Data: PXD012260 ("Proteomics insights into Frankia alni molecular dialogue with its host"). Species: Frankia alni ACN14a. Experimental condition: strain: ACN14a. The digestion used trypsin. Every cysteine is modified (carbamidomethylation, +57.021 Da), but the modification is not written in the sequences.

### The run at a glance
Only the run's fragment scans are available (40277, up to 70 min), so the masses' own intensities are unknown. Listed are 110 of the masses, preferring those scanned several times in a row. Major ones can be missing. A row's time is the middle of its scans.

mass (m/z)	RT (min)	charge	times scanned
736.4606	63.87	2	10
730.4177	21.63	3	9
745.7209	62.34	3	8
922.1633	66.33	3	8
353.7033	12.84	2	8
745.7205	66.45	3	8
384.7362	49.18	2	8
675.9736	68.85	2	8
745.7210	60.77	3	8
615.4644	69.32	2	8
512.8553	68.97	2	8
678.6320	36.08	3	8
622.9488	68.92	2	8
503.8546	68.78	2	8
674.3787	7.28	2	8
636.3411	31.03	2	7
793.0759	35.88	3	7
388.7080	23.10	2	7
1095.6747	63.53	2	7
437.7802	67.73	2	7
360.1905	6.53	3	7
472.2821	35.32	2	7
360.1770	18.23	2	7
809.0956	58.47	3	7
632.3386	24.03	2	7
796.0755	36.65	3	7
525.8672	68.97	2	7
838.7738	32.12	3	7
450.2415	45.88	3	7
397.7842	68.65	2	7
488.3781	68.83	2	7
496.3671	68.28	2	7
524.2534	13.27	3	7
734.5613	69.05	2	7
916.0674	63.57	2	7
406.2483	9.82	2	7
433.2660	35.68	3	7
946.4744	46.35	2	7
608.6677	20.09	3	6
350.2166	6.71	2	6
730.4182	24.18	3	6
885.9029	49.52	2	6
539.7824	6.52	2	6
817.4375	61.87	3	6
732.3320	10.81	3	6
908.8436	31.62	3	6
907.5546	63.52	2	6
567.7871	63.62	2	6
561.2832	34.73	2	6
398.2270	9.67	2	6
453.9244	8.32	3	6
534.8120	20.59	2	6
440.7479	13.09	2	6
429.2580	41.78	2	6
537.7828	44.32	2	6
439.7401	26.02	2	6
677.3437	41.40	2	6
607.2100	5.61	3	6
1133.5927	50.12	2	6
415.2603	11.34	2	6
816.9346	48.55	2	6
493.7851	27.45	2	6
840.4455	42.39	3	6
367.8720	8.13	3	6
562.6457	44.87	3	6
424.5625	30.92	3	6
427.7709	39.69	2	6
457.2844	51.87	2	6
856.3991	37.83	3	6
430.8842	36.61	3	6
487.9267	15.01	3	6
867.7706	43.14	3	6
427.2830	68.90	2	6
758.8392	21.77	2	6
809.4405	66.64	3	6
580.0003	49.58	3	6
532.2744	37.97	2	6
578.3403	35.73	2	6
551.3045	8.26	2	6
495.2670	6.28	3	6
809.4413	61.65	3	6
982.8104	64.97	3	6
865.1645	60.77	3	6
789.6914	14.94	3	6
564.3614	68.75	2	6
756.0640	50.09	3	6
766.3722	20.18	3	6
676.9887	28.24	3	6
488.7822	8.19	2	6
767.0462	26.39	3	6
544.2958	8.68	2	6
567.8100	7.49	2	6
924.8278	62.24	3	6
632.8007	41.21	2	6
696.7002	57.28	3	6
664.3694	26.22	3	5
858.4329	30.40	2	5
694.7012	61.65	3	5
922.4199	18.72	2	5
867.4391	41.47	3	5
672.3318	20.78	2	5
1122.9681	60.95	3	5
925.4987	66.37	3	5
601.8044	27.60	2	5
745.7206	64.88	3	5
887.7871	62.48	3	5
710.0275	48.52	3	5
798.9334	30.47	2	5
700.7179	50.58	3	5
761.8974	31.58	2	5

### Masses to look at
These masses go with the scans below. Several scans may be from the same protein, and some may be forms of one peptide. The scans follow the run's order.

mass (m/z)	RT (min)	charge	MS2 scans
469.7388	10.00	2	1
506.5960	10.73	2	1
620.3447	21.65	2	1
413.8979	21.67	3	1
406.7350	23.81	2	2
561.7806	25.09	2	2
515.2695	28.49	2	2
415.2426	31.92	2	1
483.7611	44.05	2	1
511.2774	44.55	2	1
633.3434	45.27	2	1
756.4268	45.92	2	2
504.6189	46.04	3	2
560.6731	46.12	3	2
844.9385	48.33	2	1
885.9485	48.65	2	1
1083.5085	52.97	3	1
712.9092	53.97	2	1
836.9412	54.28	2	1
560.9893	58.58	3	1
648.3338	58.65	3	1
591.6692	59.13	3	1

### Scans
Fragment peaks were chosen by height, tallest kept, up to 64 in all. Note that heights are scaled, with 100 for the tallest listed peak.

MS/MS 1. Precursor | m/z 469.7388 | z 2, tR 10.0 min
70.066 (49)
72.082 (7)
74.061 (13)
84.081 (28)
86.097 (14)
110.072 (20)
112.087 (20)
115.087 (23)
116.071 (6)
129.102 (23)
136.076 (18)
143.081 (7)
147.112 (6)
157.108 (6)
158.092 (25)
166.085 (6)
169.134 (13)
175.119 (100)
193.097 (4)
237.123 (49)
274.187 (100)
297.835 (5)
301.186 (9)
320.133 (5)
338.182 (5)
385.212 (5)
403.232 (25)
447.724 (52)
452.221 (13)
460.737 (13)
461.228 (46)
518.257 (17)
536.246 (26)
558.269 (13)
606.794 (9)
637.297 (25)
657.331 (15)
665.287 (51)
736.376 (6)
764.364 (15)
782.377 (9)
Ions assigned: 175.119 = y1+ | 274.187 = y2+ | 403.232 = y3+ | 518.257 = y4+ | 536.246 = b4+ | 665.287 = b5+ | 764.364 = b6+ | 157.108 = y1-H2O+ | 158.092 = y1-NH3+ | 657.331 = y5-NH3+ | 74.061 = a1+ | 237.123 = a2+ | 637.297 = a5+ | 460.737 = precursor-H2O++ | 461.228 = precursor-NH3++ | 72.082 = Imm-V | 112.087 = Imm-R-NH3 | 136.076 = Imm-Y
Top hit: TYRDEVR (favoured, 75%)
From: 3-methyl-2-oxobutanoate hydroxymethyltransferase (panB, Q0RFD5), if the peptide is right

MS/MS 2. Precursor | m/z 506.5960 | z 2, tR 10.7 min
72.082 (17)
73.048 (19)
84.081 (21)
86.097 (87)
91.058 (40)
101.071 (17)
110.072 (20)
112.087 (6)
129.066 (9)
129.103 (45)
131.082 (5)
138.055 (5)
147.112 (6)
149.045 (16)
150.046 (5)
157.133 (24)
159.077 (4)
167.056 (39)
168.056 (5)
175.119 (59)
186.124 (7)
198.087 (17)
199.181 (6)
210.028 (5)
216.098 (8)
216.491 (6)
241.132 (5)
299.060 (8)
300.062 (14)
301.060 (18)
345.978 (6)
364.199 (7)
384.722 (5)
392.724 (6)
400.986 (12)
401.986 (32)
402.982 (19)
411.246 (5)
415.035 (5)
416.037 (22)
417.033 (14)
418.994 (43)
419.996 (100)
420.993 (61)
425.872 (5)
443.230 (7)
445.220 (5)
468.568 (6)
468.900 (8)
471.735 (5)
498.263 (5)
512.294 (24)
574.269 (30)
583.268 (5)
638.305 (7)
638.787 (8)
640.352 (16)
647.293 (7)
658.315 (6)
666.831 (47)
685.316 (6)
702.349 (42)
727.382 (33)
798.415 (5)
Ions assigned: no assignments
Top hit: unassigned

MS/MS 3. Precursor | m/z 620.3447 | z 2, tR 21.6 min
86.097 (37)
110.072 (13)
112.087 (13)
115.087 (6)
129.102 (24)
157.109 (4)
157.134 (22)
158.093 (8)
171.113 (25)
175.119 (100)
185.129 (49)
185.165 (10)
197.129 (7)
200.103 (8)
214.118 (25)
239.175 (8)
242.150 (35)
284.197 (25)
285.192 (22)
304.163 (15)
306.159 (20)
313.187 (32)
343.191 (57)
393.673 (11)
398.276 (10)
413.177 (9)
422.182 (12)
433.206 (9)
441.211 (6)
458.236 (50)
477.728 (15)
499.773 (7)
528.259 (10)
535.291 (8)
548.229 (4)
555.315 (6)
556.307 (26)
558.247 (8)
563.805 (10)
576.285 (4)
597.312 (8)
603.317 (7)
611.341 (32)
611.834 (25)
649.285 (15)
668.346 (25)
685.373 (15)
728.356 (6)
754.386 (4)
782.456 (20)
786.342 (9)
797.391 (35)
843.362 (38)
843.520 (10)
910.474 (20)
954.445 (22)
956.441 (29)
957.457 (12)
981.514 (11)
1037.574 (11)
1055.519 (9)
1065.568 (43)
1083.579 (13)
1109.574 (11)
Ions assigned: 175.119 = y1+ | 304.163 = y2+ | 458.236 = y4+ | 685.373 = y6+ | 343.191 = y6++ | 499.773 = y9++ | 535.291 = y10++ | 563.805 = y11++ | 171.113 = b2+ | 242.150 = b3+ | 313.187 = b4+ | 555.315 = b6+ | 782.456 = b8+ | 1065.568 = b11+ | 157.109 = y1-H2O+ | 158.093 = y1-NH3+ | 441.211 = y4-NH3+ | 597.312 = y5-NH3+ | 668.346 = y6-NH3+ | 797.391 = y7-NH3+ | 910.474 = y8-NH3+ | 981.514 = y9-NH3+ | 1109.574 = y11-NH3+ | 285.192 = a4+ | 1037.574 = a11+ | 611.341 = precursor-H2O++ | 611.834 = precursor-NH3++ | 200.103 = internal GAA | 86.097 = Imm-L/I | 112.087 = Imm-R-NH3
Top hit: LGAALEARPGER (secure, 99%)
From: O-succinylbenzoate--CoA ligase (OSB-CoA synthetase) (O-succinylbenzoyl-CoA synthetase) (FRAAL1950, Q0RPD3)
Another precursor seems to contribute: ALVIGHTDEER [z=2] - 185.129 = b2+ | 284.197 = b3+ | 433.206 = y3+ | 548.229 = y4+ | 786.342 = y6+ | 843.362 = y7+ | 956.441 = y8+ | 1055.519 = y9+

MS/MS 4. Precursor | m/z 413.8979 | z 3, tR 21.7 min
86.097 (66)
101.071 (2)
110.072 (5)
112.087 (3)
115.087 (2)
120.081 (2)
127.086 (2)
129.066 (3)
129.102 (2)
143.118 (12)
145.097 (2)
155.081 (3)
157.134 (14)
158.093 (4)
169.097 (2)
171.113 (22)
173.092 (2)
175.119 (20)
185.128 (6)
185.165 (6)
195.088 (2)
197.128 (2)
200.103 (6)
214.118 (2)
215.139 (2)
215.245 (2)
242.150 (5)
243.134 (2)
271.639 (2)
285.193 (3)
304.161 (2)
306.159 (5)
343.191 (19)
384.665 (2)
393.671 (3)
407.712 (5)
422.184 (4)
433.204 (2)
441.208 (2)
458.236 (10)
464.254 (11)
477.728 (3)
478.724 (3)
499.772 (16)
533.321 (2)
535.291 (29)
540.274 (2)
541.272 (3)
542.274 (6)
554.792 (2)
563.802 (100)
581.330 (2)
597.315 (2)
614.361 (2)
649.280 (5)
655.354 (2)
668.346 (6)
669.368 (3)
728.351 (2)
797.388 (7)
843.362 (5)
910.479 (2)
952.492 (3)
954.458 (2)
Same neutral mass as scan 3, in a different charge state and at about the same time. Recurring here: that scan's b3+, y1+, y2+, y4+, y6++, y9++, y10++ and y11++.
Ions assigned: 175.119 = y1+ | 304.161 = y2+ | 458.236 = y4+ | 343.191 = y6++ | 407.712 = y7++ | 464.254 = y8++ | 499.772 = y9++ | 535.291 = y10++ | 563.802 = y11++ | 171.113 = b2+ | 242.150 = b3+ | 158.093 = y1-NH3+ | 441.208 = y4-NH3+ | 597.315 = y5-NH3+ | 668.346 = y6-NH3+ | 797.388 = y7-NH3+ | 910.479 = y8-NH3+ | 554.792 = y11-H2O++ | 143.118 = a2+ | 101.071 = internal GA-CO | 127.086 = internal PG-CO | 129.066 = internal GA | 155.081 = internal PG | 157.134 = internal AL-CO | 185.128 = internal AL | 200.103 = internal GAA | 215.139 = internal LE-CO | 243.134 = internal LE | 86.097 = Imm-L/I | 112.087 = Imm-R-NH3
Top hit: LGAALEARPGER (secure, 99%)
From: O-succinylbenzoate--CoA ligase (OSB-CoA synthetase) (O-succinylbenzoyl-CoA synthetase) (FRAAL1950, Q0RPD3)

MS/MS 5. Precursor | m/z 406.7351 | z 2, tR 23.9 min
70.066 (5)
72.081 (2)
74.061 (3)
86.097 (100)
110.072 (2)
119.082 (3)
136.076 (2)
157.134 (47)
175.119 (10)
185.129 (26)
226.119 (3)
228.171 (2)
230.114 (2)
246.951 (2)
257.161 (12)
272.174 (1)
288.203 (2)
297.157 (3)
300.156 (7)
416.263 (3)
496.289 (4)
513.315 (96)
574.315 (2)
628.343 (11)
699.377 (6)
Ions assigned: 175.119 = y1+ | 288.203 = y2+ | 416.263 = y3+ | 513.315 = y4+ | 257.161 = y4++ | 628.343 = y5+ | 699.377 = y6+ | 185.129 = b2+ | 300.156 = b3+ | 496.289 = y4-NH3+ | 157.134 = a2+ | 226.119 = internal PQ | 70.066 = Imm-P | 86.097 = Imm-L/I
Top hit: LADPQLR (secure, 99%)
From: O-succinylbenzoate--CoA ligase (OSB-CoA synthetase) (O-succinylbenzoyl-CoA synthetase) (FRAAL1950, Q0RPD3)

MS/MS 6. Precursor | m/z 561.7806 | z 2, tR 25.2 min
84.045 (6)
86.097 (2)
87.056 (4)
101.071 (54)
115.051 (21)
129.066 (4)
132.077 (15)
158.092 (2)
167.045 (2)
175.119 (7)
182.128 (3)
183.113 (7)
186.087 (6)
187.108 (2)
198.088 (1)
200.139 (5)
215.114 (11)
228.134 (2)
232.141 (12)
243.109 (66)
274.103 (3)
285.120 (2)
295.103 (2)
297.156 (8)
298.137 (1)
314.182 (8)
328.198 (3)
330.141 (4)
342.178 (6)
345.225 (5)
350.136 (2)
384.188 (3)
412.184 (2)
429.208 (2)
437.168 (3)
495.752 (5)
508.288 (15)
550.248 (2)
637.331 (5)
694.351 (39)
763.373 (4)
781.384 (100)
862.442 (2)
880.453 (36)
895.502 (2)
Ions assigned: 175.119 = y1+ | 232.141 = y2+ | 345.225 = y3+ | 508.288 = y4+ | 637.331 = y5+ | 694.351 = y6+ | 781.384 = y7+ | 880.453 = y8+ | 115.051 = b2+ | 243.109 = b3+ | 342.178 = b4+ | 429.208 = b5+ | 158.092 = y1-NH3+ | 328.198 = y3-NH3+ | 763.373 = y7-H2O+ | 862.442 = y8-H2O+ | 495.752 = y9-H2O++ | 412.184 = b5-NH3+ | 87.056 = a2+ | 215.114 = a3+ | 314.182 = a4+ | 186.087 = internal GQ | 187.108 = internal VS | 200.139 = internal QV-CO | 228.134 = internal QV | 274.103 = internal SGE | 350.136 = internal GEY | 437.168 = internal SGEY | 84.045 = Imm-E-H2O | 86.097 = Imm-L/I | 101.071 = Imm-Q
Top hit: GGQVSGEYLGR (secure, 99%)
From: O-succinylbenzoate--CoA ligase (OSB-CoA synthetase) (O-succinylbenzoyl-CoA synthetase) (FRAAL1950, Q0RPD3)

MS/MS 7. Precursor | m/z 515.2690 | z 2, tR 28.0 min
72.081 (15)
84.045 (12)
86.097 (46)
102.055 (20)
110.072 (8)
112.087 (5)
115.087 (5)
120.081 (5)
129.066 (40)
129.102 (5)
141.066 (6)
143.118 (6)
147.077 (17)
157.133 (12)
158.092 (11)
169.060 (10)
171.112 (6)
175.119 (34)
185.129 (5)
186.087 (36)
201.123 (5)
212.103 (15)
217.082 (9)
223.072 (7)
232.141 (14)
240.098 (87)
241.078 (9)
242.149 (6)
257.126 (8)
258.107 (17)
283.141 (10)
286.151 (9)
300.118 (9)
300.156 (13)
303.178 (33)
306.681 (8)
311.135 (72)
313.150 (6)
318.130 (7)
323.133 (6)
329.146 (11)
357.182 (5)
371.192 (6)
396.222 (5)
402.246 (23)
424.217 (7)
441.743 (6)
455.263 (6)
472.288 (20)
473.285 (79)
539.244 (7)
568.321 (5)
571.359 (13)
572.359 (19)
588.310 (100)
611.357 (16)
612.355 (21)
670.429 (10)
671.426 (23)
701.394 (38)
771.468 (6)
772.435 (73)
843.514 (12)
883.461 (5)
Ions assigned: 175.119 = y1+ | 232.141 = y2+ | 303.178 = y3+ | 402.246 = y4+ | 473.285 = y5+ | 588.310 = y6+ | 701.394 = y7+ | 772.435 = y8+ | 258.107 = b2+ | 329.146 = b3+ | 158.092 = y1-NH3+ | 286.151 = y3-NH3+ | 883.461 = y9-NH3+ | 441.743 = y9-H2O++ | 240.098 = b2-H2O+ | 311.135 = b3-H2O+ | 424.217 = b4-H2O+ | 539.244 = b5-H2O+ | 102.055 = a1+ | 129.066 = internal AG | 143.118 = internal AV-CO | 157.133 = internal AL-CO | 171.112 = internal AV | 185.129 = internal AL | 242.149 = internal AVA | 300.156 = internal ALD | 371.192 = internal ALDA | 72.081 = Imm-V | 84.045 = Imm-E-H2O | 86.097 = Imm-L/I | 112.087 = Imm-R-NH3
Top hit: EQALDAVAGR (secure, 99%)
From: Rieske Fe-S membrane protein (FRAAL4041, Q0RII5)
Another precursor seems to contribute: ANATVVPTVR [z=2] - 186.087 = b2+ | 257.126 = b3+ | 472.288 = y4+ | 571.359 = y5+ | 670.429 = y6+ | 771.468 = y7+

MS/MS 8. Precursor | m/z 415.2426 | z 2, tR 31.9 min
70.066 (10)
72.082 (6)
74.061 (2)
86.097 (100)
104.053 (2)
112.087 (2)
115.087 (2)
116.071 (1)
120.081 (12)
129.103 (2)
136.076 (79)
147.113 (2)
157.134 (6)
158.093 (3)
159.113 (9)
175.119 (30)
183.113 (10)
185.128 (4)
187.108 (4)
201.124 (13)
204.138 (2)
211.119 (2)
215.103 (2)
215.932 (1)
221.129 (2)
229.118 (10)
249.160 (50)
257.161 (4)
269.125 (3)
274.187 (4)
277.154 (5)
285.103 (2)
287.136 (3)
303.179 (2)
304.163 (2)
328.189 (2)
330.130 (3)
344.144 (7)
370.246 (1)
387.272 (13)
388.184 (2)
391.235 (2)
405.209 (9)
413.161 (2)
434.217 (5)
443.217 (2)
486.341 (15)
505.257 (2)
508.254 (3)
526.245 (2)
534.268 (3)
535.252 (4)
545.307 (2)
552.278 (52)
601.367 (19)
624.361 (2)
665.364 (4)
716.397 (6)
Ions assigned: 175.119 = y1+ | 274.187 = y2+ | 387.272 = y3+ | 486.341 = y4+ | 601.367 = y5+ | 716.397 = y6+ | 229.118 = b2+ | 344.144 = b3+ | 443.217 = b4+ | 158.093 = y1-NH3+ | 257.161 = y2-NH3+ | 370.246 = y3-NH3+ | 201.124 = a2+ | 187.108 = internal DV-CO | 215.103 = internal DV | 328.189 = internal DVI | 330.130 = internal DDV | 72.082 = Imm-V | 86.097 = Imm-L/I | 112.087 = Imm-R-NH3
Top hit: LDDVIVR (secure, 99%)
From: O-succinylbenzoate--CoA ligase (OSB-CoA synthetase) (O-succinylbenzoyl-CoA synthetase) (FRAAL1950, Q0RPD3)

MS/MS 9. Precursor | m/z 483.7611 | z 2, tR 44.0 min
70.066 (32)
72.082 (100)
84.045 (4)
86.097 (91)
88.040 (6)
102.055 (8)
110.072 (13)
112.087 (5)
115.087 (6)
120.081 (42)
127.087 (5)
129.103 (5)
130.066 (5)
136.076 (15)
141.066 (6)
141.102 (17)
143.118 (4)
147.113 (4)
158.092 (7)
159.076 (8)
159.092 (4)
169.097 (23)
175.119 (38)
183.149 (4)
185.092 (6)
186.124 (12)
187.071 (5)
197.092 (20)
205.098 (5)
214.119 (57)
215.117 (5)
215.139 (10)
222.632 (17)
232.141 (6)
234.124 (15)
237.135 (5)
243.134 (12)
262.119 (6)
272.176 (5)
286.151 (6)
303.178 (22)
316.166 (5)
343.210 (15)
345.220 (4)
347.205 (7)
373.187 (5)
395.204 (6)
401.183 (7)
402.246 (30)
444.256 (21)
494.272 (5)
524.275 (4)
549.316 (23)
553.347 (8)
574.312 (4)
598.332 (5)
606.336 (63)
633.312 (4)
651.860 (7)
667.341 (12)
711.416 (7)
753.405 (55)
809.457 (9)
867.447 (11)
Ions assigned: 175.119 = y1+ | 232.141 = y2+ | 303.178 = y3+ | 402.246 = y4+ | 549.316 = y5+ | 606.336 = y6+ | 753.405 = y7+ | 867.447 = y8+ | 214.119 = b2+ | 158.092 = y1-NH3+ | 286.151 = y3-NH3+ | 197.092 = b2-NH3+ | 401.183 = b4-NH3+ | 186.124 = a2+ | 205.098 = internal FG | 234.124 = internal NF-CO | 262.119 = internal NF | 72.082 = Imm-V | 112.087 = Imm-R-NH3 | 120.081 = Imm-F
Top hit: VNFGFVAGR (secure, 99%)
From: Succinate dehydrogenase hydrophobic membrane anchor protein (sdhD, Q0RRG8)

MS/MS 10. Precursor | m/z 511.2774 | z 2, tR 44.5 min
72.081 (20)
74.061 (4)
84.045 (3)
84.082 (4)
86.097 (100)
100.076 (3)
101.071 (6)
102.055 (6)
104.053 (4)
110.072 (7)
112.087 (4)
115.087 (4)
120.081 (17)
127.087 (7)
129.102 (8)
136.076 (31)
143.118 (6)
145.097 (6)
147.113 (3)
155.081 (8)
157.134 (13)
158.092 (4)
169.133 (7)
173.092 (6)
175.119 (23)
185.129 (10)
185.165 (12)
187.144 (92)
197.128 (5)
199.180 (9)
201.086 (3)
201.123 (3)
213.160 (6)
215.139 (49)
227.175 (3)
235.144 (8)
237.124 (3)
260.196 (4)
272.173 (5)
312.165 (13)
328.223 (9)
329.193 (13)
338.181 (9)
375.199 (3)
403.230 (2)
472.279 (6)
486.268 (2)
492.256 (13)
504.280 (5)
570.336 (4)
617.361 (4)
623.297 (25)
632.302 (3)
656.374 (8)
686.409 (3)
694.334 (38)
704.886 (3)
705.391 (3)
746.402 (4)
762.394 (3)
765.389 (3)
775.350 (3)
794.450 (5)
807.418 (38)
Ions assigned: 175.119 = y1+ | 329.193 = y3+ | 492.256 = y4+ | 623.297 = y5+ | 694.334 = y6+ | 807.418 = y7+ | 215.139 = b2+ | 328.223 = b3+ | 158.092 = y1-NH3+ | 312.165 = y3-NH3+ | 197.128 = b2-H2O+ | 74.061 = a1+ | 187.144 = a2+ | 127.087 = internal PG-CO | 155.081 = internal PG | 157.134 = internal LA-CO | 185.129 = internal LA | 199.180 = internal LL-CO | 227.175 = internal LL | 86.097 = Imm-L/I | 104.053 = Imm-M | 112.087 = Imm-R-NH3 | 136.076 = Imm-Y
Top hit: TLLAMYPGR (secure, 99%)
From: Monooxygenase with luciferase-like ATPase activity (FRAAL4024, Q0RIK2)

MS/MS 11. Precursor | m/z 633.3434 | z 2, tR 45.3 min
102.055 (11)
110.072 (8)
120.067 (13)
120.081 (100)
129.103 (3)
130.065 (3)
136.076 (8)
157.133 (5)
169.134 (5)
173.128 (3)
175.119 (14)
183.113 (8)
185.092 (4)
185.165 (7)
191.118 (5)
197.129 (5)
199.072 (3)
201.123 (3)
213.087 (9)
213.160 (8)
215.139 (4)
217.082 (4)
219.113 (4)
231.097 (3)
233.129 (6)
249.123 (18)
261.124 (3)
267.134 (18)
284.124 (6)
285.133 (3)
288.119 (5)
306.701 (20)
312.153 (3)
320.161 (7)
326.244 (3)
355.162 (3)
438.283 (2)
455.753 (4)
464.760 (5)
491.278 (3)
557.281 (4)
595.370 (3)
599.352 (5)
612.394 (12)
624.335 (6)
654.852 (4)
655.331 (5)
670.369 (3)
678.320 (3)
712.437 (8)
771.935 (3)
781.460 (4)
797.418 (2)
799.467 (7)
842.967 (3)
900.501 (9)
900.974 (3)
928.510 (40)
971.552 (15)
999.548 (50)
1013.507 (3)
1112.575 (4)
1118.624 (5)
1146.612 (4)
Ions assigned: 120.067 = y1+ | 267.134 = y2+ | 213.160 = b2+ | 599.352 = b5+ | 712.437 = b6+ | 799.467 = b7+ | 928.510 = b8+ | 464.760 = b8++ | 999.548 = b9+ | 1146.612 = b10+ | 102.055 = y1-H2O+ | 249.123 = y2-H2O+ | 320.161 = y3-H2O+ | 781.460 = b7-H2O+ | 455.753 = b8-H2O++ | 185.165 = a2+ | 971.552 = a9+ | 1118.624 = a10+ | 624.335 = precursor-H2O++ | 173.128 = internal LS-CO | 183.113 = internal LS-H2O | 191.118 = internal AF-CO | 199.072 = internal SE-H2O | 201.123 = internal LS | 213.087 = internal TE-H2O | 217.082 = internal SE | 219.113 = internal AF | 231.097 = internal TE | 288.119 = internal SEA | 120.081 = Imm-F
Top hit: VLRTELSEAFT (secure, 99%)
From: O-succinylbenzoate--CoA ligase (OSB-CoA synthetase) (O-succinylbenzoyl-CoA synthetase) (FRAAL1950, Q0RPD3)

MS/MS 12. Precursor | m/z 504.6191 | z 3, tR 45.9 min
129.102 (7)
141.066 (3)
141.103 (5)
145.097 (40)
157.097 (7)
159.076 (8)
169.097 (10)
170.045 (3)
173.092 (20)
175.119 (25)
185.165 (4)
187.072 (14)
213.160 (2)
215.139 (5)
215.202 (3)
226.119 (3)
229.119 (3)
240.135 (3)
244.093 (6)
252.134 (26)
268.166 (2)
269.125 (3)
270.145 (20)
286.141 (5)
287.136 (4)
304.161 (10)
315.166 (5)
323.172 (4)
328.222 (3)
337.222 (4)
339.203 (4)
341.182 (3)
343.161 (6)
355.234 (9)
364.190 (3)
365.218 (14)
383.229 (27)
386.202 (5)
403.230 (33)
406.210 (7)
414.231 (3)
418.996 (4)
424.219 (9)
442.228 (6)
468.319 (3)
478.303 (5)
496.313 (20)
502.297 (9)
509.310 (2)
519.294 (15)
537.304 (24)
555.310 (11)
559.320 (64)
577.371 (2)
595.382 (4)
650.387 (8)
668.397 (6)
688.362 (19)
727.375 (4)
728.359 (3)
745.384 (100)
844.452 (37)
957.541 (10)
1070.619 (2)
Ions assigned: 175.119 = y1+ | 304.161 = y2+ | 403.230 = y3+ | 502.297 = y4+ | 559.320 = y5+ | 688.362 = y6+ | 745.384 = y7+ | 844.452 = y8+ | 957.541 = y9+ | 1070.619 = y10+ | 173.092 = b2+ | 270.145 = b3+ | 341.182 = b4+ | 442.228 = b5+ | 555.310 = b6+ | 668.397 = b7+ | 287.136 = y2-NH3+ | 386.202 = y3-NH3+ | 727.375 = y7-H2O+ | 728.359 = y7-NH3+ | 364.190 = y7-H2O++ | 252.134 = b3-H2O+ | 323.172 = b4-H2O+ | 424.219 = b5-H2O+ | 537.304 = b6-H2O+ | 650.387 = b7-H2O+ | 145.097 = a2+ | 129.102 = internal VG-CO | 141.103 = internal AP-CO | 157.097 = internal VG | 159.076 = internal GE-CO | 169.097 = internal AP | 185.165 = internal IV-CO | 187.072 = internal GE | 213.160 = internal IV | 215.139 = internal TI | 229.119 = internal VE | 240.135 = internal APA | 244.093 = internal GEG | 286.141 = internal VGE | 328.222 = internal TII | 343.161 = internal VGEG | 383.229 = internal PATI | 496.313 = internal PATII | 595.382 = internal PATIIV
Top hit: TAPATIIVGEGVVER (secure, 99%)
From: O-succinylbenzoate--CoA ligase (OSB-CoA synthetase) (O-succinylbenzoyl-CoA synthetase) (FRAAL1950, Q0RPD3)

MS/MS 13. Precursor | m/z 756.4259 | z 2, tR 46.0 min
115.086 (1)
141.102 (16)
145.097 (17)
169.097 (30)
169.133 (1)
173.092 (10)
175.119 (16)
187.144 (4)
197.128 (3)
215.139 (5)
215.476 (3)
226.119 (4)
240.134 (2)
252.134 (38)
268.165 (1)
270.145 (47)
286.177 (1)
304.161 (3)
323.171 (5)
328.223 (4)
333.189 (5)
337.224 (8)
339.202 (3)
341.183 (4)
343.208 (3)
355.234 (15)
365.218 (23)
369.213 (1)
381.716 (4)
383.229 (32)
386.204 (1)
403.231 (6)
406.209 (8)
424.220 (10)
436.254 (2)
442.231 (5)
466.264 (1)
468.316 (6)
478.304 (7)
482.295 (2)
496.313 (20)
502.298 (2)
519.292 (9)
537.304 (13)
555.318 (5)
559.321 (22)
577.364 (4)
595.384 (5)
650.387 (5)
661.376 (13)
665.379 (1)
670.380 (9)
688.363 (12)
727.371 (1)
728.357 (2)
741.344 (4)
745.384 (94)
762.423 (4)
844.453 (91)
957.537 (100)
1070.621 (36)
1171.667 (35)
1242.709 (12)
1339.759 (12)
The same neutral mass as scan 12, at another charge and at about the same time. Recurring here: scan 12's y3+, y4+, y5+, y6+, y7+, y8+, y9+ and y10+.
Ions assigned: 175.119 = y1+ | 304.161 = y2+ | 403.231 = y3+ | 502.298 = y4+ | 559.321 = y5+ | 688.363 = y6+ | 745.384 = y7+ | 844.453 = y8+ | 957.537 = y9+ | 1070.621 = y10+ | 1171.667 = y11+ | 1242.709 = y12+ | 1339.759 = y13+ | 670.380 = y13++ | 173.092 = b2+ | 270.145 = b3+ | 341.183 = b4+ | 442.231 = b5+ | 555.318 = b6+ | 386.204 = y3-NH3+ | 727.371 = y7-H2O+ | 728.357 = y7-NH3+ | 661.376 = y13-H2O++ | 252.134 = b3-H2O+ | 323.171 = b4-H2O+ | 424.220 = b5-H2O+ | 537.304 = b6-H2O+ | 650.387 = b7-H2O+ | 145.097 = a2+ | 141.102 = internal AP-CO | 169.097 = internal AP | 187.144 = internal TI-CO | 197.128 = internal TI-H2O | 215.139 = internal TI | 240.134 = internal APA | 268.165 = internal ATI-H2O | 286.177 = internal ATI | 328.223 = internal TII | 383.229 = internal PATI | 496.313 = internal PATII | 595.384 = internal PATIIV
Top hit: TAPATIIVGEGVVER (secure, 99%)
From: O-succinylbenzoate--CoA ligase (OSB-CoA synthetase) (O-succinylbenzoyl-CoA synthetase) (FRAAL1950, Q0RPD3)

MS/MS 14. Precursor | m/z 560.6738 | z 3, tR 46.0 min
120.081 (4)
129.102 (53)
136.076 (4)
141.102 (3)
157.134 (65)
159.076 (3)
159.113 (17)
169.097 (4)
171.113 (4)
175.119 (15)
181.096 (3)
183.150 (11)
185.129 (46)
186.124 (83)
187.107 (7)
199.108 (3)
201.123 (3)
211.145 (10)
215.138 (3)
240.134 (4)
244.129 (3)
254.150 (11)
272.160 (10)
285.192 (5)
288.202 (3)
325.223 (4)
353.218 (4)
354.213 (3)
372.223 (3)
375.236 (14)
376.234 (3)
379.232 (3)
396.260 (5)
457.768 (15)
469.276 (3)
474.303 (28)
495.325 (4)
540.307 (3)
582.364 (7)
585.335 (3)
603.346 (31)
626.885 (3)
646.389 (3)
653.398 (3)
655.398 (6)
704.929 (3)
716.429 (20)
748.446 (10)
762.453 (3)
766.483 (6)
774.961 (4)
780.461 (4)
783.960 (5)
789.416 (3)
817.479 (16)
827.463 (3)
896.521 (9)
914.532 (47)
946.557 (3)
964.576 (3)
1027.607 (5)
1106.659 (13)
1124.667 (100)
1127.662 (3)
Ions assigned: 175.119 = y1+ | 288.202 = y2+ | 375.236 = y3+ | 474.303 = y4+ | 603.346 = y5+ | 716.429 = y6+ | 817.479 = y7+ | 914.532 = y8+ | 457.768 = y8++ | 1027.607 = y9+ | 1124.667 = y10+ | 626.885 = y11++ | 655.398 = y12++ | 704.929 = y13++ | 748.446 = y14++ | 783.960 = y15++ | 185.129 = b2+ | 272.160 = b3+ | 653.398 = b7+ | 766.483 = b8+ | 964.576 = b10+ | 585.335 = y5-H2O+ | 896.521 = y8-H2O+ | 1106.659 = y10-H2O+ | 646.389 = y12-H2O++ | 774.961 = y15-H2O++ | 254.150 = b3-H2O+ | 353.218 = b4-H2O+ | 157.134 = a2+ | 159.076 = internal AS | 159.113 = internal SV-CO | 169.097 = internal SV-H2O | 171.113 = internal PT-CO | 181.096 = internal PT-H2O | 183.150 = internal PL-CO | 186.124 = internal GK | 187.107 = internal SV | 199.108 = internal PT | 201.123 = internal SI | 211.145 = internal PL | 215.138 = internal TL | 244.129 = internal SVG | 285.192 = internal VGK | 372.223 = internal SVGK | 396.260 = internal GKPL | 540.307 = internal PTLEV
Top hit: LASVGKPLPTLEVSIR (secure, 99%)
From: O-succinylbenzoate--CoA ligase (OSB-CoA synthetase) (O-succinylbenzoyl-CoA synthetase) (FRAAL1950, Q0RPD3)

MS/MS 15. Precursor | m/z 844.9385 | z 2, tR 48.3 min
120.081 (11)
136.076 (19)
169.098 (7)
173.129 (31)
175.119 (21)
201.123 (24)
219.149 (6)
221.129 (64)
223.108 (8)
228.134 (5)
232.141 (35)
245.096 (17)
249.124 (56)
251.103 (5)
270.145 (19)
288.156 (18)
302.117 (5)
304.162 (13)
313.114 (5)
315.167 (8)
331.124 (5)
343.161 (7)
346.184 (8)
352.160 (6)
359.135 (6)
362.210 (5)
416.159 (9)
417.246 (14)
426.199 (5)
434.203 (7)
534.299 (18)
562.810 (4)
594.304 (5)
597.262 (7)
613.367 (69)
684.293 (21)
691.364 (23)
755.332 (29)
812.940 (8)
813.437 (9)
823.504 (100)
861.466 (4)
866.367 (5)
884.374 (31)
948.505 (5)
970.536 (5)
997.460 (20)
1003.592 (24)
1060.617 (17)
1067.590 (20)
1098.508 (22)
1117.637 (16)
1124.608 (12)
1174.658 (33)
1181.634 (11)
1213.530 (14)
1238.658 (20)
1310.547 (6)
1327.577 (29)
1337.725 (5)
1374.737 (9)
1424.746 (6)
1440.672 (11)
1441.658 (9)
Ions assigned: 175.119 = y1+ | 304.162 = y2+ | 417.246 = y3+ | 613.367 = y5+ | 823.504 = y7+ | 970.536 = y8+ | 1067.590 = y9+ | 534.299 = y9++ | 1124.608 = y10+ | 562.810 = y10++ | 1181.634 = y11+ | 1238.658 = y12+ | 201.123 = b2+ | 288.156 = b3+ | 866.367 = b9+ | 1003.592 = y9-CH4SO+ | 1060.617 = y10-CH4SO+ | 1117.637 = y11-CH4SO+ | 1174.658 = y12-CH4SO+ | 1337.725 = y13-CH4SO+ | 1424.746 = y14-CH4SO+ | 270.145 = b3-H2O+ | 173.129 = a2+ | 812.940 = precursor-CH4SO++ | 302.117 = internal GPM[Oxidation] | 136.076 = Imm-Y | 813.437 = precursor-CH4SO++ M+1
Top hit: SLSYGGGPM[Oxidation]PLPVIER (secure, 99%)
From: O-succinylbenzoate--CoA ligase (OSB-CoA synthetase) (O-succinylbenzoyl-CoA synthetase) (FRAAL1950, Q0RPD3)
Another precursor seems to contribute: TFINDTLEASYSDGR [z=2] - 232.141 = y2+ | 249.124 = b2+ | 362.210 = b3+ | 434.203 = y4+ | 597.262 = y5+ | 684.293 = y6+ | 755.332 = y7+ | 884.374 = y8+ | 997.460 = y9+ | 1098.508 = y10+ | 1213.530 = y11+ | 1327.577 = y12+

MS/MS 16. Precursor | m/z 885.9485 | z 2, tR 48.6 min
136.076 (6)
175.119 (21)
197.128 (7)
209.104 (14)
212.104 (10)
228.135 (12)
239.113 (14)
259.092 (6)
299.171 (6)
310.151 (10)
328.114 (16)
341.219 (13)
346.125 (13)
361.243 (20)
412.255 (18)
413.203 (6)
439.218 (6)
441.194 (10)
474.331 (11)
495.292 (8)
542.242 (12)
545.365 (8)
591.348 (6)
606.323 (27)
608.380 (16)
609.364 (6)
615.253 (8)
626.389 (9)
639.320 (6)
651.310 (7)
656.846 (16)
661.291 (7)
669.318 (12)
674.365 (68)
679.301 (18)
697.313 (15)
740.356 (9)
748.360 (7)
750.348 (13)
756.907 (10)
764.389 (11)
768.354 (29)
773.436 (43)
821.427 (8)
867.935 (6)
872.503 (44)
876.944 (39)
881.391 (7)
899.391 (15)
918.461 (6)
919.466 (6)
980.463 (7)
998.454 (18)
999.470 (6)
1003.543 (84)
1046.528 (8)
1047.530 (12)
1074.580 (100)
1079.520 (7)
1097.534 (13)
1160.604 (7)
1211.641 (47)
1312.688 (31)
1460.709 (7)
Ions assigned: 175.119 = y1+ | 674.365 = y6+ | 773.436 = y7+ | 872.503 = y8+ | 1003.543 = y9+ | 1074.580 = y10+ | 1211.641 = y11+ | 606.323 = y11++ | 1312.688 = y12+ | 656.846 = y12++ | 756.907 = y14++ | 821.427 = y15++ | 259.092 = b2+ | 346.125 = b3+ | 697.313 = b6+ | 768.354 = b7+ | 899.391 = b8+ | 998.454 = b9+ | 1097.534 = b10+ | 328.114 = b3-H2O+ | 441.194 = b4-H2O+ | 542.242 = b5-H2O+ | 679.301 = b6-H2O+ | 750.348 = b7-H2O+ | 1079.520 = b10-H2O+ | 669.318 = a6+ | 740.356 = a7+ | 876.944 = precursor-H2O++ | 197.128 = internal VP | 209.104 = internal HA | 239.113 = internal TH | 310.151 = internal THA
Top hit: EESITHAMVVPTMLGR (secure, 99%)
From: O-succinylbenzoate--CoA ligase (OSB-CoA synthetase) (O-succinylbenzoyl-CoA synthetase) (FRAAL1950, Q0RPD3)

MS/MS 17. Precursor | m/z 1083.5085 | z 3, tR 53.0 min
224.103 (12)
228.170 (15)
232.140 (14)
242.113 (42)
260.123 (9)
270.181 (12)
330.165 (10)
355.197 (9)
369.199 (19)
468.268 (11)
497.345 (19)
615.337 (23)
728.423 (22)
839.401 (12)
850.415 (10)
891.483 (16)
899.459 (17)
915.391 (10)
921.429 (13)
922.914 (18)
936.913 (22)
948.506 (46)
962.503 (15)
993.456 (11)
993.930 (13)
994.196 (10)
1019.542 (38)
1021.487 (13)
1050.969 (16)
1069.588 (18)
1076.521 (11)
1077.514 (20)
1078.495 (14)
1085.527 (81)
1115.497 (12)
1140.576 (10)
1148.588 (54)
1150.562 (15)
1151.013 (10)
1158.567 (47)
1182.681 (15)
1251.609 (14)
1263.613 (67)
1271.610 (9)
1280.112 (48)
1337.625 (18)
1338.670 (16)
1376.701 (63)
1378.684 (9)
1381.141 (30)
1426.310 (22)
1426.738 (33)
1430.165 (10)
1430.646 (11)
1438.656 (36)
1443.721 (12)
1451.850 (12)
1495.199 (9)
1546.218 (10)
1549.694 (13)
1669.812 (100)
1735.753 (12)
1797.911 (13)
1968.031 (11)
Ions assigned: 232.140 = y2+ | 369.199 = y3+ | 468.268 = y4+ | 615.337 = y5+ | 728.423 = y6+ | 891.483 = y7+ | 948.506 = y8+ | 1019.542 = y9+ | 1148.588 = y10+ | 1263.613 = y11+ | 1376.701 = y12+ | 850.415 = y15++ | 1158.567 = y20++ | 1251.609 = y21++ | 1280.112 = y22++ | 1337.625 = y23++ | 1381.141 = y24++ | 1438.656 = y25++ | 1495.199 = y26++ | 260.123 = b3+ | 1549.694 = b14+ | 1735.753 = b16+ | 936.913 = b17++ | 993.456 = b18++ | 1050.969 = b19++ | 1115.497 = b20++ | 1151.013 = b21++ | 1076.521 = y19-NH3++ | 1271.610 = y22-NH3++ | 242.113 = b3-H2O+ | 355.197 = b4-H2O+ | 915.391 = b9-H2O+ | 1077.514 = precursor-H2O+++ | 330.165 = internal TLD
Top hit: GTTLDSDGWFPTRDEGHLDEAGYLFVHGR (secure, 99%)
From: O-succinylbenzoate--CoA ligase (OSB-CoA synthetase) (O-succinylbenzoyl-CoA synthetase) (FRAAL1950, Q0RPD3)
Another precursor seems to contribute: GIVKVNETVEIVGIKPETTTTTVTGVEMFR [z=3] - 270.181 = b3+ | 497.345 = b5+ | 1069.588 = b10+ | 1140.576 = y10+ | 1182.681 = b11+ | 1443.721 = y13+ | 1451.850 = b14+ | 1669.812 = y15+ | 1797.911 = y16+

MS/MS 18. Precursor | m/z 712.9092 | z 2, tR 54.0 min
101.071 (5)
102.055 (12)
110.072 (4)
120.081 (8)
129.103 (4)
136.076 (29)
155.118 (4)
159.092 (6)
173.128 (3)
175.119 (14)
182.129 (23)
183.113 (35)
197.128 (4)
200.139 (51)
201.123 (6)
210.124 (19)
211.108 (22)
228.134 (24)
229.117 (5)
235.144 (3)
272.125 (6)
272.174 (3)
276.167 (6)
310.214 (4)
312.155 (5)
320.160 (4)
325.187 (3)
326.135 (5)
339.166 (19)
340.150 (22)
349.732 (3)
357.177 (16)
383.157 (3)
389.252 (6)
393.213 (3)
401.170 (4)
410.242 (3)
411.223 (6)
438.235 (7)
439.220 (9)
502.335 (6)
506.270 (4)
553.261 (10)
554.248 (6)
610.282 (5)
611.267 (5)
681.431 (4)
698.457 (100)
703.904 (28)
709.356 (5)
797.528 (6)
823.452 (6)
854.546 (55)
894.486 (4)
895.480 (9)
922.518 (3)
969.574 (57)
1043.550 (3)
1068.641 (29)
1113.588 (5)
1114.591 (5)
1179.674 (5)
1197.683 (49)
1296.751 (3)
Ions assigned: 175.119 = y1+ | 276.167 = y2+ | 389.252 = y3+ | 502.335 = y4+ | 698.457 = y6+ | 349.732 = y6++ | 797.528 = y7+ | 854.546 = y8+ | 969.574 = y9+ | 1068.641 = y10+ | 1197.683 = y11+ | 1296.751 = y12+ | 228.134 = b2+ | 357.177 = b3+ | 681.431 = y6-NH3+ | 1179.674 = y11-H2O+ | 210.124 = b2-H2O+ | 211.108 = b2-NH3+ | 339.166 = b3-H2O+ | 340.150 = b3-NH3+ | 438.235 = b4-H2O+ | 439.220 = b4-NH3+ | 553.261 = b5-H2O+ | 554.248 = b5-NH3+ | 610.282 = b6-H2O+ | 611.267 = b6-NH3+ | 709.356 = b7-H2O+ | 101.071 = a1+ | 200.139 = a2+ | 703.904 = precursor-H2O++ | 197.128 = internal VP | 201.123 = internal VE-CO | 229.117 = internal VE | 272.125 = internal VDG | 310.214 = internal PVL | 401.170 = internal EVDG | 102.055 = Imm-E
Top hit: QVEVDGVPVLLTR (secure, 99%)
From: Rieske Fe-S membrane protein (FRAAL4041, Q0RII5)

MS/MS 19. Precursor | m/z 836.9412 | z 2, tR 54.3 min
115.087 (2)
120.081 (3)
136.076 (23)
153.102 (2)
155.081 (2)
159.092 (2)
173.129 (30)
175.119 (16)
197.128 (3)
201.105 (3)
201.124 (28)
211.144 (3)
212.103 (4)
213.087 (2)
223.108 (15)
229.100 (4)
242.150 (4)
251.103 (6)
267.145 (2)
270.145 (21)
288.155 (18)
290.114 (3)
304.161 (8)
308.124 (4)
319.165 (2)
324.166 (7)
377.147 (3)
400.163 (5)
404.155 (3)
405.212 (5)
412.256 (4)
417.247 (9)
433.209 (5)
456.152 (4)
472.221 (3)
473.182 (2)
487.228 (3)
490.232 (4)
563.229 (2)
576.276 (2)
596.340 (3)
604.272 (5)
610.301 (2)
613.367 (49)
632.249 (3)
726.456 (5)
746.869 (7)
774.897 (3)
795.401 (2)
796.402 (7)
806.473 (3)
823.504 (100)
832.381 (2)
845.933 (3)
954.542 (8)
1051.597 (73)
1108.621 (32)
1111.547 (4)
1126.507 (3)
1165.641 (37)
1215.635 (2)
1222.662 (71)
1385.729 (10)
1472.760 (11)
Compared with scan 15, this peptide measures about 15.99 Da lighter. The peaks in common include that scan's b2+, b3+, y1+, y2+, y3+, y5+ and y7+. Shifted by that mass: that scan's y8+ to 954.542, y9+ to 1051.597, y10+ to 1108.621, y11+ to 1165.641, y12+ to 1222.662.
Ions assigned: 175.119 = y1+ | 304.161 = y2+ | 417.247 = y3+ | 613.367 = y5+ | 726.456 = y6+ | 823.504 = y7+ | 954.542 = y8+ | 1051.597 = y9+ | 1108.621 = y10+ | 1165.641 = y11+ | 1222.662 = y12+ | 1385.729 = y13+ | 1472.760 = y14+ | 201.124 = b2+ | 288.155 = b3+ | 596.340 = y5-NH3+ | 806.473 = y7-NH3+ | 270.145 = b3-H2O+ | 433.209 = b4-H2O+ | 490.232 = b5-H2O+ | 604.272 = b7-H2O+ | 173.129 = a2+ | 155.081 = internal GP | 197.128 = internal PV | 201.105 = internal PM-CO | 211.144 = internal PL | 212.103 = internal GGP | 223.108 = internal SY-CO | 229.100 = internal PM | 251.103 = internal SY | 290.114 = internal SYG-H2O | 308.124 = internal SYG | 136.076 = Imm-Y
Top hit: SLSYGGGPMPLPVIER (secure, 99%)
From: O-succinylbenzoate--CoA ligase (OSB-CoA synthetase) (O-succinylbenzoyl-CoA synthetase) (FRAAL1950, Q0RPD3)

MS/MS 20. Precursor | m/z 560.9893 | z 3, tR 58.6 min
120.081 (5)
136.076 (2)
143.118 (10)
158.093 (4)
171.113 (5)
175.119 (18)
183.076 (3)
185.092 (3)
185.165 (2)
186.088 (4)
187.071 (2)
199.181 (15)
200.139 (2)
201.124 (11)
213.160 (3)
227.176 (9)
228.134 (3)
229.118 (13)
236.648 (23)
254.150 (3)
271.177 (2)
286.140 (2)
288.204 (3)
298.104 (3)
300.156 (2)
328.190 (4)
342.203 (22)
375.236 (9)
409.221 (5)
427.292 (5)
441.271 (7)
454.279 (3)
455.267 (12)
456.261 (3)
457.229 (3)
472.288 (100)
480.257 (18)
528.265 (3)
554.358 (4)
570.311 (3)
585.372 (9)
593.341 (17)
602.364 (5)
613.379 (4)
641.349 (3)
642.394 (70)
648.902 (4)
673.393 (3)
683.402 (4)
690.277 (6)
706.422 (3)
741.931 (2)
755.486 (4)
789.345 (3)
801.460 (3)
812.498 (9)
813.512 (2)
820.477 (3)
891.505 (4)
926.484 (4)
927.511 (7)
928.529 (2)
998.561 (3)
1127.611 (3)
Ions assigned: 175.119 = y1+ | 288.204 = y2+ | 375.236 = y3+ | 472.288 = y4+ | 236.648 = y4++ | 585.372 = y5+ | 642.394 = y6+ | 812.498 = y8+ | 998.561 = y10+ | 1127.611 = y11+ | 227.176 = b2+ | 342.203 = b3+ | 554.358 = b5+ | 683.402 = b6+ | 926.484 = b9+ | 158.093 = y1-NH3+ | 271.177 = y2-NH3+ | 454.279 = y4-H2O+ | 228.134 = y4-NH3++ | 199.181 = a2+ | 143.118 = internal GL-CO | 171.113 = internal GL | 185.092 = internal PS | 185.165 = internal IV-CO | 187.071 = internal AD | 201.124 = internal SL | 213.160 = internal IV | 229.118 = internal LD | 286.140 = internal DGL | 300.156 = internal VEA | 328.190 = internal DIV | 441.271 = internal LDIV | 457.229 = internal DIVE
Top hit: ILDIVEADGLGLPSLR (secure, 98%)
From: O-succinylbenzoate--CoA ligase (OSB-CoA synthetase) (O-succinylbenzoyl-CoA synthetase) (FRAAL1950, Q0RPD3)
Another precursor seems to contribute: AQM[Oxidation]DDLVANLLAAYR [z=3] - 409.221 = y3+ | 480.257 = y4+ | 593.341 = y5+ | 690.277 = b6+ | 706.422 = y6+ | 789.345 = b7+ | 891.505 = y8+

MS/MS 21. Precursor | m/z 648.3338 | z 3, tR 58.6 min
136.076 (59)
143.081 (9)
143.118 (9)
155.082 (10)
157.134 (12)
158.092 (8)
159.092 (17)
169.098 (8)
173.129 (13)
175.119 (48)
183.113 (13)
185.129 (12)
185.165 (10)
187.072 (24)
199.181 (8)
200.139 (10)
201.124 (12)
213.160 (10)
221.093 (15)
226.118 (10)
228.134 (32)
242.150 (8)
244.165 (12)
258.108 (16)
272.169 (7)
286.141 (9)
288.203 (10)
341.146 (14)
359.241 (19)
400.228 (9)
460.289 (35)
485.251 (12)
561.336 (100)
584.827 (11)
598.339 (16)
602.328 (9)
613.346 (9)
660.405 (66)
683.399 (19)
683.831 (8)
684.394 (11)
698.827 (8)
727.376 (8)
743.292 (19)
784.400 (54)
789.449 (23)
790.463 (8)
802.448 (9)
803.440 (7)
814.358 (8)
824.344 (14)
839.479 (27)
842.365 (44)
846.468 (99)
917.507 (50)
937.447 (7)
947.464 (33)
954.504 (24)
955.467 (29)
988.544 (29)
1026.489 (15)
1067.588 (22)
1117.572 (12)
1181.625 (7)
Ions assigned: 175.119 = y1+ | 288.203 = y2+ | 359.241 = y3+ | 460.289 = y4+ | 561.336 = y5+ | 660.405 = y6+ | 789.449 = y7+ | 846.468 = y8+ | 917.507 = y9+ | 988.544 = y10+ | 155.082 = b2+ | 226.118 = b3+ | 341.146 = b4+ | 842.365 = b8+ | 1026.489 = b10+ | 158.092 = y1-NH3+ | 272.169 = y5-H2O++ | 937.447 = b9-H2O+ | 143.081 = internal AA | 157.134 = internal LA-CO | 169.098 = internal PA | 173.129 = internal VT-CO | 183.113 = internal VT-H2O | 185.129 = internal LA | 185.165 = internal VL-CO | 187.072 = internal AD | 201.124 = internal VT | 213.160 = internal VL | 258.108 = internal AGE | 286.141 = internal GEV | 159.092 = Imm-W
Top hit: GPADWTDVLAAGEVTTALR (secure, 99%)
From: Rieske Fe-S membrane protein (FRAAL4041, Q0RII5)
Another precursor seems to contribute: IQEGVVSLGLYGEIFYR [z=3] - 242.150 = b2+ | 485.251 = y3+ | 598.339 = y4+ | 727.376 = y5+ | 784.400 = y6+ | 947.464 = y7+ | 1117.572 = y9+

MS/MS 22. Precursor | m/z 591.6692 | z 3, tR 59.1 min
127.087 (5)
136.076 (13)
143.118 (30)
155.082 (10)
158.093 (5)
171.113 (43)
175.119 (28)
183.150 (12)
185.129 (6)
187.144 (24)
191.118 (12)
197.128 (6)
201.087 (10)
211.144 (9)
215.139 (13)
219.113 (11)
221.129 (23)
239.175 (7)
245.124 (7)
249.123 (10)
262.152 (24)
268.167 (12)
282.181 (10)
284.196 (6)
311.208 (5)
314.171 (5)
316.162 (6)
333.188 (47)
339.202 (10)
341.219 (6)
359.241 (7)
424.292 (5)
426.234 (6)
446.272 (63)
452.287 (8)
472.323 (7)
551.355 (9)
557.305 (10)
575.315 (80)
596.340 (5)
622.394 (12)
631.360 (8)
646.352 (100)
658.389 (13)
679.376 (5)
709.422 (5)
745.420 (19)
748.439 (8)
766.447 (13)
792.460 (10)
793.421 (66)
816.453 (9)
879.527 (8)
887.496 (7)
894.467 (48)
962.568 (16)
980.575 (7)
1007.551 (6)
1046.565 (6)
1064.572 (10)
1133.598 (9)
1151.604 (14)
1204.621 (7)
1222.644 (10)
Ions assigned: 175.119 = y1+ | 262.152 = y2+ | 333.188 = y3+ | 446.272 = y4+ | 575.315 = y5+ | 646.352 = y6+ | 793.421 = y7+ | 894.467 = y8+ | 1007.551 = y9+ | 1064.572 = y10+ | 1151.604 = y11+ | 1222.644 = y12+ | 171.113 = b2+ | 284.196 = b3+ | 341.219 = b4+ | 551.355 = b6+ | 622.394 = b7+ | 709.422 = b8+ | 766.447 = b9+ | 879.527 = b10+ | 980.575 = b11+ | 158.093 = y1-NH3+ | 245.124 = y2-NH3+ | 316.162 = y3-NH3+ | 557.305 = y5-H2O+ | 1046.565 = y10-H2O+ | 1133.598 = y11-H2O+ | 748.439 = b9-H2O+ | 962.568 = b11-H2O+ | 143.118 = a2+ | 127.087 = internal GP-CO | 155.082 = internal GP | 183.150 = internal PL-CO | 185.129 = internal AL | 187.144 = internal LT-CO | 191.118 = internal FA-CO | 197.128 = internal LT-H2O | 201.087 = internal AE | 211.144 = internal PL | 215.139 = internal LT | 219.113 = internal FA | 221.129 = internal TF-CO | 249.123 = internal TF | 268.167 = internal LGP | 282.181 = internal PLA | 314.171 = internal AEL | 339.202 = internal ALGP | 426.234 = internal PLASG
Top hit: VALGPLASGLTFAELASR (secure, 99%)
From: O-succinylbenzoate--CoA ligase (OSB-CoA synthetase) (O-succinylbenzoyl-CoA synthetase) (FRAAL1950, Q0RPD3)

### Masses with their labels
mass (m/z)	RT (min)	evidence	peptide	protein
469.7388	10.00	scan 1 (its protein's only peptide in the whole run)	TYRDEVR (uncertain)	panB, if the peptide is right (rests on one peptide)
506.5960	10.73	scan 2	unlabelled	-
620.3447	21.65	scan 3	LGAALEARPGER	O-succinylbenzoate--CoA ligase (OSB-CoA synthetase) (O-succinylbenzoyl-CoA synthetase) (Q0RPD3)
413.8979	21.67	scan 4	LGAALEARPGER	O-succinylbenzoate--CoA ligase (OSB-CoA synthetase) (O-succinylbenzoyl-CoA synthetase) (Q0RPD3)
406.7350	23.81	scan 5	LADPQLR	O-succinylbenzoate--CoA ligase (OSB-CoA synthetase) (O-succinylbenzoyl-CoA synthetase) (Q0RPD3)
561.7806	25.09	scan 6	GGQVSGEYLGR	O-succinylbenzoate--CoA ligase (OSB-CoA synthetase) (O-succinylbenzoyl-CoA synthetase) (Q0RPD3)
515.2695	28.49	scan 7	EQALDAVAGR	Rieske Fe-S membrane protein (Q0RII5)
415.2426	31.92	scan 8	LDDVIVR	O-succinylbenzoate--CoA ligase (OSB-CoA synthetase) (O-succinylbenzoyl-CoA synthetase) (Q0RPD3)
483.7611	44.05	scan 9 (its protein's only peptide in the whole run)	VNFGFVAGR	sdhD (rests on one peptide)
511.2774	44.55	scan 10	TLLAMYPGR	Monooxygenase with luciferase-like ATPase activity (Q0RIK2)
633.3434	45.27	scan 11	VLRTELSEAFT	O-succinylbenzoate--CoA ligase (OSB-CoA synthetase) (O-succinylbenzoyl-CoA synthetase) (Q0RPD3)
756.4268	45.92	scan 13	TAPATIIVGEGVVER	O-succinylbenzoate--CoA ligase (OSB-CoA synthetase) (O-succinylbenzoyl-CoA synthetase) (Q0RPD3)
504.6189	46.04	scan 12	TAPATIIVGEGVVER	O-succinylbenzoate--CoA ligase (OSB-CoA synthetase) (O-succinylbenzoyl-CoA synthetase) (Q0RPD3)
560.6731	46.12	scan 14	LASVGKPLPTLEVSIR	O-succinylbenzoate--CoA ligase (OSB-CoA synthetase) (O-succinylbenzoyl-CoA synthetase) (Q0RPD3)
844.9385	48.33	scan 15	SLSYGGGPM[Oxidation]PLPVIER	O-succinylbenzoate--CoA ligase (OSB-CoA synthetase) (O-succinylbenzoyl-CoA synthetase) (Q0RPD3)
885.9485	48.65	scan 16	EESITHAMVVPTMLGR	O-succinylbenzoate--CoA ligase (OSB-CoA synthetase) (O-succinylbenzoyl-CoA synthetase) (Q0RPD3)
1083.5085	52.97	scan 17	GTTLDSDGWFPTRDEGHLDEAGYLFVHGR	O-succinylbenzoate--CoA ligase (OSB-CoA synthetase) (O-succinylbenzoyl-CoA synthetase) (Q0RPD3)
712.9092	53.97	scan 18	QVEVDGVPVLLTR	Rieske Fe-S membrane protein (Q0RII5)
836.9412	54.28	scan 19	SLSYGGGPMPLPVIER	O-succinylbenzoate--CoA ligase (OSB-CoA synthetase) (O-succinylbenzoyl-CoA synthetase) (Q0RPD3)
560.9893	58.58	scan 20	ILDIVEADGLGLPSLR	O-succinylbenzoate--CoA ligase (OSB-CoA synthetase) (O-succinylbenzoyl-CoA synthetase) (Q0RPD3)
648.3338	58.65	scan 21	GPADWTDVLAAGEVTTALR	Rieske Fe-S membrane protein (Q0RII5)
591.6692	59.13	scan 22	VALGPLASGLTFAELASR	O-succinylbenzoate--CoA ligase (OSB-CoA synthetase) (O-succinylbenzoyl-CoA synthetase) (Q0RPD3)

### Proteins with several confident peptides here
- Scans 3, 4, 5, 6, 8, 11, 12, 13, 14, 15, 16, 17, 19, 20 and 22: 12 peptides of O-succinylbenzoate--CoA ligase (OSB-CoA synthetase) (O-succinylbenzoyl-CoA synthetase) (FRAAL1950, Q0RPD3). These scans cover residues 18-35, 39-50, 82-88, 94-108, 229-276, 322-337, 356-402 and 489-499 of its 499 residues.
- Scans 7, 18 and 21: 3 peptides of Rieske Fe-S membrane protein (FRAAL4041, Q0RII5). These scans cover residues 14-23 and 187-218 of its 309 residues.